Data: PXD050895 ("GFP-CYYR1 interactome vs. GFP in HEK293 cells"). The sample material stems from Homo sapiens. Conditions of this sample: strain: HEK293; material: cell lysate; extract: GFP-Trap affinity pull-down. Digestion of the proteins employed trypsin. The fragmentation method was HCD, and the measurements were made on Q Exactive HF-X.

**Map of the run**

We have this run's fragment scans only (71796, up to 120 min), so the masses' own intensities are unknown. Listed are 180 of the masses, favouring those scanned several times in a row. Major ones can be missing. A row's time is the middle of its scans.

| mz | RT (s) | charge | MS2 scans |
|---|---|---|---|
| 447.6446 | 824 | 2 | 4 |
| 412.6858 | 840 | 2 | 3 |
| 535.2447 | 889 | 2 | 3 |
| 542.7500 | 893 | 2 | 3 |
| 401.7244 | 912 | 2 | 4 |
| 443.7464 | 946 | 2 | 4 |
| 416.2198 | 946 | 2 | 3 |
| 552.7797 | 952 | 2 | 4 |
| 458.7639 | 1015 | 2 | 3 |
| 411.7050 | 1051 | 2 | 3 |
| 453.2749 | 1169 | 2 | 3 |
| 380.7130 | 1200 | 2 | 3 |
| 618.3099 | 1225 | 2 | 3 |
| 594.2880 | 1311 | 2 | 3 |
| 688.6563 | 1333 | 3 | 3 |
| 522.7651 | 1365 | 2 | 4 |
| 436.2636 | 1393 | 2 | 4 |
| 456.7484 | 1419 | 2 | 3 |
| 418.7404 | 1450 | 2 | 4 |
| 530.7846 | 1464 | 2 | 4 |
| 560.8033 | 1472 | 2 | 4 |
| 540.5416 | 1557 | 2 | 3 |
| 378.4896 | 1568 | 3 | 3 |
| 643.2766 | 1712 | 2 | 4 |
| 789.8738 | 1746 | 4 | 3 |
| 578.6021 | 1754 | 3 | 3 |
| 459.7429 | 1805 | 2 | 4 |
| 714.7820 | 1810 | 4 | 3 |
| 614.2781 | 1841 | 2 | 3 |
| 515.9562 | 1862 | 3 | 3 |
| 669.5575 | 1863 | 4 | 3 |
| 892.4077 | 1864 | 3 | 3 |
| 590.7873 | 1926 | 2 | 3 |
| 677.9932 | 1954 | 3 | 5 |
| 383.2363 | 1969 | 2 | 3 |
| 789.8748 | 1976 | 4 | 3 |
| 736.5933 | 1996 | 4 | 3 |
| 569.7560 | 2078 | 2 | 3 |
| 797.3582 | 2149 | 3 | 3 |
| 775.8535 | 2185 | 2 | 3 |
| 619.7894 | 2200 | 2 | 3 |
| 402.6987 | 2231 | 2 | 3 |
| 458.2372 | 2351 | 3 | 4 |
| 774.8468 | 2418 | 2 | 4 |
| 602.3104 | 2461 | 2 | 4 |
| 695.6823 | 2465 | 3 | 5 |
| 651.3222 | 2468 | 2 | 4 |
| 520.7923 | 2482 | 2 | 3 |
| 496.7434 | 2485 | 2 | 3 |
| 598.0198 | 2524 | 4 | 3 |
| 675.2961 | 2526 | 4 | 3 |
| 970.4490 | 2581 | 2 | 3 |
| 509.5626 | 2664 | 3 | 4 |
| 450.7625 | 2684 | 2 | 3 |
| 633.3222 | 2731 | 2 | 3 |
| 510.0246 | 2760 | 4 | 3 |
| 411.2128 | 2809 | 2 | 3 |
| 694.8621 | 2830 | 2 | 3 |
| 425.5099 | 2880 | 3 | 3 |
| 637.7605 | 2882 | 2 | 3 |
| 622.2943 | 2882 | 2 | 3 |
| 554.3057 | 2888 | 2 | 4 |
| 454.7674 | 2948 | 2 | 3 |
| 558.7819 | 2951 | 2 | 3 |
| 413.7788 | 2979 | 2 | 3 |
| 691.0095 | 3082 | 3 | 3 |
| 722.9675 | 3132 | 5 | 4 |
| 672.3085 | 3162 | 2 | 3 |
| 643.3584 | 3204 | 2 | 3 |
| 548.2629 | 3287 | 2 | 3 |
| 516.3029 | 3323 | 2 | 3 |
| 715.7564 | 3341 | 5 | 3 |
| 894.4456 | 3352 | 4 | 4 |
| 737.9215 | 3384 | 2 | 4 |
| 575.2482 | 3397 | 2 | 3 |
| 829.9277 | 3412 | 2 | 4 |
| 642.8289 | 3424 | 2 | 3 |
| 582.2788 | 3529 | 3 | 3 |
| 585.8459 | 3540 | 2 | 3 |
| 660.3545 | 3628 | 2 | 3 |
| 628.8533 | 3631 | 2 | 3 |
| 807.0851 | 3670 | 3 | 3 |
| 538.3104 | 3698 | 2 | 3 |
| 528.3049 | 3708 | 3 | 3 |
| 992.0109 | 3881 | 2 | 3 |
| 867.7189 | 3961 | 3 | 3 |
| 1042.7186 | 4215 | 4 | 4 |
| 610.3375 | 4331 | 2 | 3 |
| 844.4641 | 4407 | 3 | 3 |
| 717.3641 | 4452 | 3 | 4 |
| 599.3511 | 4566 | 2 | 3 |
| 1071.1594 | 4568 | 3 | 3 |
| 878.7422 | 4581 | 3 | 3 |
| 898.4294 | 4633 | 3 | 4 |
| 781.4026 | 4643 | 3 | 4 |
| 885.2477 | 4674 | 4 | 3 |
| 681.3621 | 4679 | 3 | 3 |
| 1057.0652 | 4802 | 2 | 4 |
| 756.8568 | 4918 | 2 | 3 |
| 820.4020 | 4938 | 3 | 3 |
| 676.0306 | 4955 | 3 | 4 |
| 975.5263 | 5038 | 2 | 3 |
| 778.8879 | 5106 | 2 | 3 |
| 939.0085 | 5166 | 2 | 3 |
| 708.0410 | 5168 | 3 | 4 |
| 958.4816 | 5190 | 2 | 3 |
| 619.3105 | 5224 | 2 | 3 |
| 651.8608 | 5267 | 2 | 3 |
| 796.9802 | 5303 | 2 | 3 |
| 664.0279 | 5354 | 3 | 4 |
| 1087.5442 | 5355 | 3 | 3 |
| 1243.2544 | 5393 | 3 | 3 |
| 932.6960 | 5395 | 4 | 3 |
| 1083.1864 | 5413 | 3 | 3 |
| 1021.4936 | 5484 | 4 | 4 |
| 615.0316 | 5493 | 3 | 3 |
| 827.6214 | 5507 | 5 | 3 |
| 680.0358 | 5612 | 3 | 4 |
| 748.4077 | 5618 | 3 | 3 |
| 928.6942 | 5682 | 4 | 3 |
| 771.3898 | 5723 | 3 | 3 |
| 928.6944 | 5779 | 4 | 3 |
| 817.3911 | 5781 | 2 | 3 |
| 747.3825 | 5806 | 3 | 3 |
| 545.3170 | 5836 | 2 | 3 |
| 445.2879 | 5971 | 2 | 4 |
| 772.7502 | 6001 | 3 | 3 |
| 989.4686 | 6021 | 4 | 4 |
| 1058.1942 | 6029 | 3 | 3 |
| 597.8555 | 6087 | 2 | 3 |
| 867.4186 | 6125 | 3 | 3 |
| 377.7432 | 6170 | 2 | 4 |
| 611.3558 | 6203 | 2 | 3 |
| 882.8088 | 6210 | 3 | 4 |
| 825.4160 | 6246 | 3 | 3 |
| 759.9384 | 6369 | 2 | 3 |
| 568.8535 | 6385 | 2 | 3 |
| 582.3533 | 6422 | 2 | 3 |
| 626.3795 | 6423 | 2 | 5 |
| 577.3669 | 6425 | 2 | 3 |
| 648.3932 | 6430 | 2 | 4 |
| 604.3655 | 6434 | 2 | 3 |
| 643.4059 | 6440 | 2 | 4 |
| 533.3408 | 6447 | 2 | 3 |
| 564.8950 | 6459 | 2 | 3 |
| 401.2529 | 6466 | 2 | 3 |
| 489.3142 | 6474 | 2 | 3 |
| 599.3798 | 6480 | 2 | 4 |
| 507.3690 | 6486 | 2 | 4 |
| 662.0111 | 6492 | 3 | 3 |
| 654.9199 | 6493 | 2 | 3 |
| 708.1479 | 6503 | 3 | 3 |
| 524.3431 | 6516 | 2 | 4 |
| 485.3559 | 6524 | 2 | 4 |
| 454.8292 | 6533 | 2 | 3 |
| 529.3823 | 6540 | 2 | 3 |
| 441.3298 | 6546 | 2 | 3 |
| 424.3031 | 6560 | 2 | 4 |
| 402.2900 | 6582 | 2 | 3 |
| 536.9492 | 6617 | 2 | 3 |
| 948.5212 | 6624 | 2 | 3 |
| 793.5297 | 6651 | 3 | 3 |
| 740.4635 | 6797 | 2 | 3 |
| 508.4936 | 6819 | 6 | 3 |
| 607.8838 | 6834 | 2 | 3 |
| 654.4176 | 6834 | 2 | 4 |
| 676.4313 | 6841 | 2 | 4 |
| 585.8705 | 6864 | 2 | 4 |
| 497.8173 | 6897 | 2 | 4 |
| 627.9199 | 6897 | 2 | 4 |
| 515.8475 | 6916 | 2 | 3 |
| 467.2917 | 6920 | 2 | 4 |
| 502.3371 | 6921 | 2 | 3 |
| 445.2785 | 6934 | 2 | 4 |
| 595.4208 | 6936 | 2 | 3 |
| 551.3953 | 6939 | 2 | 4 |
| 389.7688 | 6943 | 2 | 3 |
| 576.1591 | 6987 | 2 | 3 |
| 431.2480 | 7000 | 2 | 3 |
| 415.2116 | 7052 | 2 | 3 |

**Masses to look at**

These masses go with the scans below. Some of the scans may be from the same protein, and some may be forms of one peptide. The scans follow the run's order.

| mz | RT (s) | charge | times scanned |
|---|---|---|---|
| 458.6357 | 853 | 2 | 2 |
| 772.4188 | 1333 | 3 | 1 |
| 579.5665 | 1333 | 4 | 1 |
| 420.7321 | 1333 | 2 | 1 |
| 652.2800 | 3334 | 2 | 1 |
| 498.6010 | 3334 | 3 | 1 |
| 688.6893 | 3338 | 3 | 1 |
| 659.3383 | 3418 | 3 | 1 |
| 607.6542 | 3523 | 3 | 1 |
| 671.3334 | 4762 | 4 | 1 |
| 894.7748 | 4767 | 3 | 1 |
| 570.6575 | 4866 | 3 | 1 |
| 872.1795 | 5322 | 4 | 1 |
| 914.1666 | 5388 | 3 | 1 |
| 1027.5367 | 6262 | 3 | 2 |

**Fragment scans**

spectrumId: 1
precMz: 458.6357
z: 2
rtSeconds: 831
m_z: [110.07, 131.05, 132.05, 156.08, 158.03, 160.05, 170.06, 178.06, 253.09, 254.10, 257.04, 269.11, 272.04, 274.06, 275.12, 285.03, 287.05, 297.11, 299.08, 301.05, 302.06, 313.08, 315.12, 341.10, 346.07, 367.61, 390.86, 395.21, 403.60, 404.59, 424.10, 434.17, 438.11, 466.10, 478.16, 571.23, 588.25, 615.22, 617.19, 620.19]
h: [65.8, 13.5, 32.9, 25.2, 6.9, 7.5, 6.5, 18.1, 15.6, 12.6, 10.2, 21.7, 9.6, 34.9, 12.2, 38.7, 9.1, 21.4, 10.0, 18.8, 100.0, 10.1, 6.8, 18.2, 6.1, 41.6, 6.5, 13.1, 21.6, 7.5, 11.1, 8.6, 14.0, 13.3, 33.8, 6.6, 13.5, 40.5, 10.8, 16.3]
Putative IDs: unknown

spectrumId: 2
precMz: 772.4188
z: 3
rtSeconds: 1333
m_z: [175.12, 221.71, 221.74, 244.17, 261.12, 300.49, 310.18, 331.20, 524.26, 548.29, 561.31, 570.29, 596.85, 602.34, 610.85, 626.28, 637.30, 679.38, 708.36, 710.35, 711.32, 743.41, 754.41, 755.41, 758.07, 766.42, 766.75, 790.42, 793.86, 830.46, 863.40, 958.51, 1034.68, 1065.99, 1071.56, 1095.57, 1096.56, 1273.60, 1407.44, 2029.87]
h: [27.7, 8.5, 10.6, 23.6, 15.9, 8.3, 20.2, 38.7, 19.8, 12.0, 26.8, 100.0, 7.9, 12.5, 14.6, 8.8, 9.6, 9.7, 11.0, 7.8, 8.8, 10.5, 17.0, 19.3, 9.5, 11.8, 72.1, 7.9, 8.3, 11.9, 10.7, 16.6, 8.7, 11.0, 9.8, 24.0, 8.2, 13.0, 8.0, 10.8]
Putative IDs:
#1 RRLEQSTLHVHQSQQQALR (confidence 90%)
Ion assignments:
175.12  y1 +R
743.41  y6
830.46  y7 +S
958.51  y8 +Q
1095.57  y9 +H
548.29  y9(2+)
561.31  b9(2+)
610.85  b10(2+) +V
679.38  b11(2+) +H
1071.56  y18-NH3(2+)
602.34  b10-NH3(2+)
766.42  precursor-H2O(3+)
766.75  precursor-NH3(3+)

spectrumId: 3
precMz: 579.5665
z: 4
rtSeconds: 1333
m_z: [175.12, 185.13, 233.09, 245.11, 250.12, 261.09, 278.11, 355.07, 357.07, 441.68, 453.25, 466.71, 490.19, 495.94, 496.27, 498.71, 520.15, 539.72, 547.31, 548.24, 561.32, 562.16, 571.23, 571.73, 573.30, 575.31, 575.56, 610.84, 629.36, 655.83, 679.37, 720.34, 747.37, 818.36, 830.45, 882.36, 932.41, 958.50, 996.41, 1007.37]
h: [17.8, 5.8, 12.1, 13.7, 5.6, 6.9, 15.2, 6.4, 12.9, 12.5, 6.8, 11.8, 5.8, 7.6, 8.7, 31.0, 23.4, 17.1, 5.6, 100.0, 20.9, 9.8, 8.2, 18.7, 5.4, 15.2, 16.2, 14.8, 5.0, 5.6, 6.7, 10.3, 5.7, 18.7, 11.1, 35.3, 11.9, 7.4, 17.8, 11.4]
Same neutral mass as scan 2, in a different charge state and at about the same time. Shared peaks include scan 2's b9(2+), b10(2+), b11(2+), y1, y7 and y8.
Putative IDs:
#1 RRLEQSTLHVHQSQQQALR (confidence 90%)
Ion assignments:
175.12  y1 +R
830.45  y7
958.50  y8 +Q
561.32  b9(2+)
610.84  b10(2+) +V
679.37  b11(2+) +H
453.25  b11(3+)
495.94  b12(3+) +Q
575.31  precursor-NH3(4+)
496.27  b12(3+) 13C
575.56  precursor-NH3(4+) 13C

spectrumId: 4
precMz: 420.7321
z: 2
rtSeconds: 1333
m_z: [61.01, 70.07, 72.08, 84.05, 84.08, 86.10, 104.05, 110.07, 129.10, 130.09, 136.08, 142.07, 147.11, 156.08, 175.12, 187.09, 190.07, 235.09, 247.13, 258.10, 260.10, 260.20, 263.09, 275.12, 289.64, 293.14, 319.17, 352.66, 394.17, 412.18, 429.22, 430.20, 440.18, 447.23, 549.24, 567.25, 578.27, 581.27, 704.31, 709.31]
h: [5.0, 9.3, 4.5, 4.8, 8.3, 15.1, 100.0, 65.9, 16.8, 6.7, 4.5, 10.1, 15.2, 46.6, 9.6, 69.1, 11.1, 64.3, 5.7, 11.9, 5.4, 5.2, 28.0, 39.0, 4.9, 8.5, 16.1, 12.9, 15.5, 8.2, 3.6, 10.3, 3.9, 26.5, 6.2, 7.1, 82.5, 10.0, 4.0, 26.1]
Putative IDs:
#1 QSHEVLK (confidence 40%)
Ion assignments:
147.11  y1 +K
260.20  y2 +L
581.27  b5
129.10  y1-H2O
130.09  y1-NH3
72.08  immonium V
84.05  immonium E-H2O
84.08  immonium K-NH3
86.10  immonium L/I
110.07  immonium H

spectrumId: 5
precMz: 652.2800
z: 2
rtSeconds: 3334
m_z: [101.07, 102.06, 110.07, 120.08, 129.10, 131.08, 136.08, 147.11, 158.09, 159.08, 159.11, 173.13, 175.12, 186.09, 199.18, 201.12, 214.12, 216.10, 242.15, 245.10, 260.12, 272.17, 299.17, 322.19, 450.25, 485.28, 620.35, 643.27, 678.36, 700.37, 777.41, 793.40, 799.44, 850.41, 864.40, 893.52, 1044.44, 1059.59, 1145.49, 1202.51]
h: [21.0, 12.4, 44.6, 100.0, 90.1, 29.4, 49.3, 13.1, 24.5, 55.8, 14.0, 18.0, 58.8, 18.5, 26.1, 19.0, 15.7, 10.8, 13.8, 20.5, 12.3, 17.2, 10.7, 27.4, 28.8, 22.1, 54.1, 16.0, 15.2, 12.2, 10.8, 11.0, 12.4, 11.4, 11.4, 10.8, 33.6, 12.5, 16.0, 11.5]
Putative IDs:
#1 GTTECSGCFRSR (confidence 90%)
Ion assignments:
175.12  y1 +R
1044.44  y9
1145.49  y10 +T
159.08  b2 +GT
260.12  b3 +T
158.09  y1-NH3
131.08  a2
643.27  precursor-H2O(2+)
102.06  immonium E
120.08  immonium F

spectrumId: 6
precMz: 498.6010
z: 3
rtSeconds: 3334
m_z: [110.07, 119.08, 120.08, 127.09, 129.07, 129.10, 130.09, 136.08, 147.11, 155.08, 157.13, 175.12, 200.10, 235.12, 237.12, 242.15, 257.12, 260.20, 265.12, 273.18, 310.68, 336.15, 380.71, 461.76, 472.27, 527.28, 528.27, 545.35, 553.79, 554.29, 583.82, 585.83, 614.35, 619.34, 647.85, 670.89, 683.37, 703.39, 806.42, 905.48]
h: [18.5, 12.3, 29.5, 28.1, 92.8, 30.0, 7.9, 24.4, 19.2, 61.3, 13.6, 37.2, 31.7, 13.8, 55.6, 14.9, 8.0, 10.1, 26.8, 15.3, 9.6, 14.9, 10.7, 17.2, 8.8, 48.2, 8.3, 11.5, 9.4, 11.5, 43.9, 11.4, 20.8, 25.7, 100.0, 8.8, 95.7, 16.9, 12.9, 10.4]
Putative IDs:
#1 GAAGALMVYDITRR (confidence 99%)
Ion assignments:
175.12  y1 +R
545.35  y4 +ITR
273.18  y4(2+)
461.76  y7(2+) +VYD
527.28  y8(2+) +M
583.82  y9(2+) +L
619.34  y10(2+) +A
647.85  y11(2+) +G
683.37  y12(2+) +A
129.07  b2 +GA
200.10  b3 +A
257.12  b4 +G
806.42  y6-NH3
905.48  y7-NH3
242.15  GAL internal
136.08  immonium Y

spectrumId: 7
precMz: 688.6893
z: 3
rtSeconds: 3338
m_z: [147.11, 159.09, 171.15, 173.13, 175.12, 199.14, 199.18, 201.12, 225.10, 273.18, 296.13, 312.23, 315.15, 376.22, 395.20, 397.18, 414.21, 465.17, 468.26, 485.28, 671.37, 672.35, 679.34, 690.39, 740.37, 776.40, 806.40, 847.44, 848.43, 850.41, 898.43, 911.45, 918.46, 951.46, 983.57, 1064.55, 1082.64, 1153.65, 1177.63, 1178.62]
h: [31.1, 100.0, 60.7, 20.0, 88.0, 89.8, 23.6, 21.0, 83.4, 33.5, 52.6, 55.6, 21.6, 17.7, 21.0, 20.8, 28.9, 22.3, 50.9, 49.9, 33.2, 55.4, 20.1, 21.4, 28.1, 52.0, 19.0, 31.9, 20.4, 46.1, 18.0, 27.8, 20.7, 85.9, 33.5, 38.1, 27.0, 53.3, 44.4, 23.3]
Putative IDs:
#1 SYYRGAAGALMVYDITRR as its M+1 isotope (confidence 60%)
Ion assignments:
175.12  y1 +R
273.18  y4(2+) +ITR
806.40  y6-NH3

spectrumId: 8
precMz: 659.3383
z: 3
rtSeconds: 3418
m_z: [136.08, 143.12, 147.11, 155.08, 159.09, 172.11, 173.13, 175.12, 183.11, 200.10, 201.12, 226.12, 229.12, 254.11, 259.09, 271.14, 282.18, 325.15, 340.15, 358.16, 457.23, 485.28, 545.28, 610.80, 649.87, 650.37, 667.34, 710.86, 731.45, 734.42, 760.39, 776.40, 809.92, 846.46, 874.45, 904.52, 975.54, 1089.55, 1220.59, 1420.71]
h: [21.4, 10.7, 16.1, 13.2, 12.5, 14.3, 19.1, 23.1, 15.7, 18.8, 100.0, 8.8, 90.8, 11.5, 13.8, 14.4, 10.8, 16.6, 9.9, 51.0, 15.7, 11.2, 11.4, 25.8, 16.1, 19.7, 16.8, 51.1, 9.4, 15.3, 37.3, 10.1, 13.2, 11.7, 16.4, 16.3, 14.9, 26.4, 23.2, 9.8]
Putative IDs:
#1 VEEVVSLMNEDEKTVVR (confidence 99%)
Ion assignments:
175.12  y1 +R
846.46  y7
1089.55  y9 +NE
545.28  y9(2+)
1220.59  y10 +M
610.80  y10(2+)
667.34  y11(2+) +L
1420.71  y12 +S
710.86  y12(2+)
760.39  y13(2+) +V
809.92  y14(2+) +V
874.45  y15(2+) +E
229.12  b2 +VE
358.16  b3 +E
457.23  b4 +V
340.15  b3-H2O
201.12  a2
259.09  EE internal

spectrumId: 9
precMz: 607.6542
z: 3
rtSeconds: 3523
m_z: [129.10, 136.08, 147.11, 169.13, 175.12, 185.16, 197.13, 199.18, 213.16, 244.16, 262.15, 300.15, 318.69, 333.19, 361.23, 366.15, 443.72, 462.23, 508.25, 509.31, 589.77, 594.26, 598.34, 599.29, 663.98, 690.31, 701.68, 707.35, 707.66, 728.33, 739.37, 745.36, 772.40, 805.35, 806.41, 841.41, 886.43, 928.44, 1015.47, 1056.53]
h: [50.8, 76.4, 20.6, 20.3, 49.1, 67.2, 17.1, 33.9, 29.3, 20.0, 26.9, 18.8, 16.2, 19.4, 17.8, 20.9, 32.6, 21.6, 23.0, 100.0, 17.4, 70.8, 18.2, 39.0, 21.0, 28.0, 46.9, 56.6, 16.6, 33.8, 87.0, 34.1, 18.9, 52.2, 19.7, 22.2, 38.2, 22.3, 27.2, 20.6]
Putative IDs:
#1 ADPAIKEPLPVEDVCPK (confidence 90%)
Ion assignments:
147.11  y1 +K
244.16  y2 +P
690.31  y6
886.43  y8 +PV
443.72  y8(2+)
129.10  y1-H2O

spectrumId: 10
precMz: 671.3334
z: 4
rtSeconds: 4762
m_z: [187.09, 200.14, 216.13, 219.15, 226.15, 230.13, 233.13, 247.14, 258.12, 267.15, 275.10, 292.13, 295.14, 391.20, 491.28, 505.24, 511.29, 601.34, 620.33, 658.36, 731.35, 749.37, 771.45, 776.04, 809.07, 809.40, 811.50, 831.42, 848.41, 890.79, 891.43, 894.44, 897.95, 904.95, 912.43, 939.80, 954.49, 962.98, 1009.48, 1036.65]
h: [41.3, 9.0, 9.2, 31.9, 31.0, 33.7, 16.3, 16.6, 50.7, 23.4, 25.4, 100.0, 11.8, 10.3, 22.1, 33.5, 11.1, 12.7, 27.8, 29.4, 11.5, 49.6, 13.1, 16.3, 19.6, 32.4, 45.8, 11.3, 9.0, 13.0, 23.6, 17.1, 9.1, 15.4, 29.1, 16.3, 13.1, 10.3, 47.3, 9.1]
Putative IDs:
#1 AWVWNTHADFADECPKPELLAIR (confidence 90%)
Ion assignments:
811.50  y7
1036.65  y9 +PK
894.44  y16(2+)
962.98  y17(2+) +H
776.04  y20(3+) +WNT
809.07  y21(3+) +V
258.12  b2 +AW
954.49  y17-NH3(2+)
230.13  a2
809.40  y21(3+) 13C
Probably co-isolated: YQVFFFGTHETAFLGPKDLFPYEESKEK [z=5] - b2 292.13, b3 391.20, y4 491.28, y5 620.33, y6 749.37, y7 912.43, y8 1009.48

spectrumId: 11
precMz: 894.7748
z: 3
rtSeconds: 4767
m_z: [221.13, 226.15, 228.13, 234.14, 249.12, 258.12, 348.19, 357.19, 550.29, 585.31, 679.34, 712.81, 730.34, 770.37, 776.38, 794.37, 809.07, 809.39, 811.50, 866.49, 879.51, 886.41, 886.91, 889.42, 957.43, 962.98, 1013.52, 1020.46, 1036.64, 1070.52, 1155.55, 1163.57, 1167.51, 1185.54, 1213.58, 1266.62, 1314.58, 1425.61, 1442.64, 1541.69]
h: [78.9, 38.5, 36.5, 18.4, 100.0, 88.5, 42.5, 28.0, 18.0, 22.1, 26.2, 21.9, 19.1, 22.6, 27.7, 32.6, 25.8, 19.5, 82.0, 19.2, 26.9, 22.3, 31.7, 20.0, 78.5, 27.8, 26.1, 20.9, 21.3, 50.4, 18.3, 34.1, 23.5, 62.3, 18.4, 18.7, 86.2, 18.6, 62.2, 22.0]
The same neutral mass as scan 10, at another charge and at about the same time. The peaks in common include that scan's b2, y7, y9, y17(2+) and y21(3+).
Putative IDs:
#1 AWVWNTHADFADECPKPELLAIR (confidence 90%)
Ion assignments:
811.50  y7
1036.64  y9 +PK
962.98  y17(2+)
1013.52  y18(2+) +T
1070.52  y19(2+) +N
1163.57  y20(2+) +W
809.07  y21(3+) +V
258.12  b2 +AW
357.19  b3 +V

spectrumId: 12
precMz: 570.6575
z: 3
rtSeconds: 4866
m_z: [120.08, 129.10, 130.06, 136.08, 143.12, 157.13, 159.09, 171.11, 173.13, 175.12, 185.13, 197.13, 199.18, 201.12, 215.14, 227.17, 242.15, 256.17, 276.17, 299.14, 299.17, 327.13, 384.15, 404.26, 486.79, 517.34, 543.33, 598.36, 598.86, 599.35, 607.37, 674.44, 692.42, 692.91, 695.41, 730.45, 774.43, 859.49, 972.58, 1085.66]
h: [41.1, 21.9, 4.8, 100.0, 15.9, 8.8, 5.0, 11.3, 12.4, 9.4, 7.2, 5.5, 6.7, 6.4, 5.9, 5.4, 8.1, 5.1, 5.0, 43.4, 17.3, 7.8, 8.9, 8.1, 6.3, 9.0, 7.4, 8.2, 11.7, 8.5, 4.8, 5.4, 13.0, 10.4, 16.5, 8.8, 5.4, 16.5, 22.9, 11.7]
Putative IDs:
#1 YYGLQILENVIKTR (confidence 99%)
Ion assignments:
175.12  y1 +R
276.17  y2 +T
404.26  y3 +K
517.34  y4 +I
730.45  y6 +NV
859.49  y7 +E
972.58  y8 +L
486.79  y8(2+)
1085.66  y9 +I
543.33  y9(2+)
607.37  y10(2+) +Q
692.42  y12(2+) +GL
327.13  b2 +YY
384.15  b3 +G
598.36  y10-H2O(2+)
598.86  y10-NH3(2+)
299.14  a2
143.12  GL-CO internal
171.11  GL internal
199.18  IL-CO internal
227.17  IL internal
242.15  LQ internal
299.17  GLQ internal
136.08  immonium Y

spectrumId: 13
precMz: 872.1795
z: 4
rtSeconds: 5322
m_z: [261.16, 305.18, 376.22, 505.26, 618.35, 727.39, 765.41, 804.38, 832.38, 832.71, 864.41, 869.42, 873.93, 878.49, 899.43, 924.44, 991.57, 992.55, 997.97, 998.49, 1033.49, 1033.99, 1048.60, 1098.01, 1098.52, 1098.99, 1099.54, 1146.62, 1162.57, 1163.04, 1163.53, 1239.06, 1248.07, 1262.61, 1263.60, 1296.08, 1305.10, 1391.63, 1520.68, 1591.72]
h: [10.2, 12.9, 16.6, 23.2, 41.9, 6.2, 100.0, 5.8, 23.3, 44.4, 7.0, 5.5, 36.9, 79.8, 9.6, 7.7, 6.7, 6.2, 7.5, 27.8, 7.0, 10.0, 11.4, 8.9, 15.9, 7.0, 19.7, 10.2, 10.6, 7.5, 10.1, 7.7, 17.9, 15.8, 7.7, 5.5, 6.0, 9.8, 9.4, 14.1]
Putative IDs:
#1 ADLEAQRDVTYEEAKQFAEENGLLFLEASAK (confidence 99%)
Ion assignments:
305.18  y3 +SAK
376.22  y4 +A
505.26  y5 +E
618.35  y6 +L
765.41  y7 +F
878.49  y8 +L
991.57  y9 +L
1048.60  y10 +G
899.43  b8
998.49  b9 +V
1099.54  b10 +T
1262.61  b11 +Y
1391.63  b12 +E
1520.68  b13 +E
1591.72  b14 +A
924.44  b16(2+) +KQ
997.97  b17(2+) +F
1033.49  b18(2+) +A
1098.01  b19(2+) +E
1248.07  b22(2+) +ENG
832.38  b22(3+)
1239.06  b22-H2O(2+)
1296.08  b23-NH3(2+)
1162.57  precursor(3+)
261.16  LF internal
832.71  b22(3+) 13C
1033.99  b18(2+) 13C
1098.52  b19(2+) 13C

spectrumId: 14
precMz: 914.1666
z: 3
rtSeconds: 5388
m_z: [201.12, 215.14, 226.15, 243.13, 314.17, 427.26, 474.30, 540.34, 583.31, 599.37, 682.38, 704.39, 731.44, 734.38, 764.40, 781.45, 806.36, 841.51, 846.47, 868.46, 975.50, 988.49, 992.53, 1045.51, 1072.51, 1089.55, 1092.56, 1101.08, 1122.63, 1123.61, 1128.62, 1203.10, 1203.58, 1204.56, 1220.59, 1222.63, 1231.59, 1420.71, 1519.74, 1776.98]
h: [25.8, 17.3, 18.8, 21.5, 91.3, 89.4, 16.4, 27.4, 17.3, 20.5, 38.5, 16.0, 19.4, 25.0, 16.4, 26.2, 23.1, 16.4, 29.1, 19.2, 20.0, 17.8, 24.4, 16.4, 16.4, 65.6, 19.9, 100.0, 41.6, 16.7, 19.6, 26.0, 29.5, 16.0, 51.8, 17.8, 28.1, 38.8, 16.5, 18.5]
Compared with scan 8, this peptide measures about 764.48 Da heavier. Recurring here: scan 8's y7, y9, y10 and y12. Moved by the same mass: scan 8's b3 to 1122.63 (b10 here).
Putative IDs:
#1 ALELLPKVEEVVSLMNEDEKTVVR (confidence 99%)
Ion assignments:
474.30  y4
731.44  y6 +EK
846.47  y7 +D
975.50  y8 +E
1089.55  y9 +N
1220.59  y10 +M
1420.71  y12 +SL
988.49  y17(2+)
1101.08  y19(2+) +PK
314.17  b3 +ALE
427.26  b4 +L
540.34  b5 +L
1122.63  b10
704.39  b13(2+) +VVS
1072.51  y9-NH3
1203.58  y10-NH3
1092.56  y19-NH3(2+)
201.12  SL internal
215.14  LE-CO internal
226.15  PK internal
243.13  LE internal
583.31  PKVEE internal
682.38  PKVEEV internal

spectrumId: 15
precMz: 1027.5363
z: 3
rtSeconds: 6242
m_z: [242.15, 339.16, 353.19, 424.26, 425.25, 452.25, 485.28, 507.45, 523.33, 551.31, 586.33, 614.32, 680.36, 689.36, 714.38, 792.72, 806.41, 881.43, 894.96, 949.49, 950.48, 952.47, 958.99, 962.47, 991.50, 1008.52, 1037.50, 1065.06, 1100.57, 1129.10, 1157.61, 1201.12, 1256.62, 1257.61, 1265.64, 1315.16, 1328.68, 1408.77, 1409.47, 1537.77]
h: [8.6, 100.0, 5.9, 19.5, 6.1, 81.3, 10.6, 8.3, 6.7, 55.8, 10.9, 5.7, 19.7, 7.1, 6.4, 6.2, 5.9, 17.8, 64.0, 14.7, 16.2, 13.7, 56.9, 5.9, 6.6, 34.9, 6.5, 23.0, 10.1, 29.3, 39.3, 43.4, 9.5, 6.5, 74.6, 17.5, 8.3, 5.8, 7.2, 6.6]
Putative IDs: unknown

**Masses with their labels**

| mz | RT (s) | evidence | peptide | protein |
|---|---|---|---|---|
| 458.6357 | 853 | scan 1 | unassigned | - |
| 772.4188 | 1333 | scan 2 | RRLEQSTLHVHQSQQQALR | GHDC |
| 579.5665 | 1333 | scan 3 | RRLEQSTLHVHQSQQQALR | GHDC |
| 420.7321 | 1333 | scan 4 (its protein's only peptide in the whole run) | QSHEVLK (only a guess) | TDRD9, if the peptide is right (rests on one peptide) |
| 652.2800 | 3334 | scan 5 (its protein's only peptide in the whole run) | GTTECSGCFRSR | SEMA3G (rests on one peptide) |
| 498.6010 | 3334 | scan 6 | GAAGALMVYDITRR | RAB14 |
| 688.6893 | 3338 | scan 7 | SYYRGAAGALMVYDITRR as its M+1 isotope (uncertain) | RAB14, if the peptide is right |
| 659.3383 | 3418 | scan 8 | VEEVVSLMNEDEKTVVR | IKBKB |
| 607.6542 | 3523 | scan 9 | ADPAIKEPLPVEDVCPK | AKAP1 |
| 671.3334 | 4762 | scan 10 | AWVWNTHADFADECPKPELLAIR | RANBP1 |
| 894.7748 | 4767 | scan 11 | AWVWNTHADFADECPKPELLAIR | RANBP1 |
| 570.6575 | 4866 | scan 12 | YYGLQILENVIKTR | XPO1 |
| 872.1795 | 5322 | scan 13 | ADLEAQRDVTYEEAKQFAEENGLLFLEASAK | RAB14 |
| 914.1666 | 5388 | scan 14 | ALELLPKVEEVVSLMNEDEKTVVR | IKBKB |
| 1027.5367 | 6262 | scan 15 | unassigned | - |

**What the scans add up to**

- Scans 6 and 13: 2 peptides of Ras-related protein Rab-14 (RAB14, P61106). These scans cover residues 83-96 and 126-156 of its 215 residues. Scan 7 may belong here too.
- Scans 8 and 14: 2 peptides of Inhibitor of nuclear factor kappa-B kinase subunit beta (IKBKB, O14920). These scans cover residues 622-645 of its 756 residues.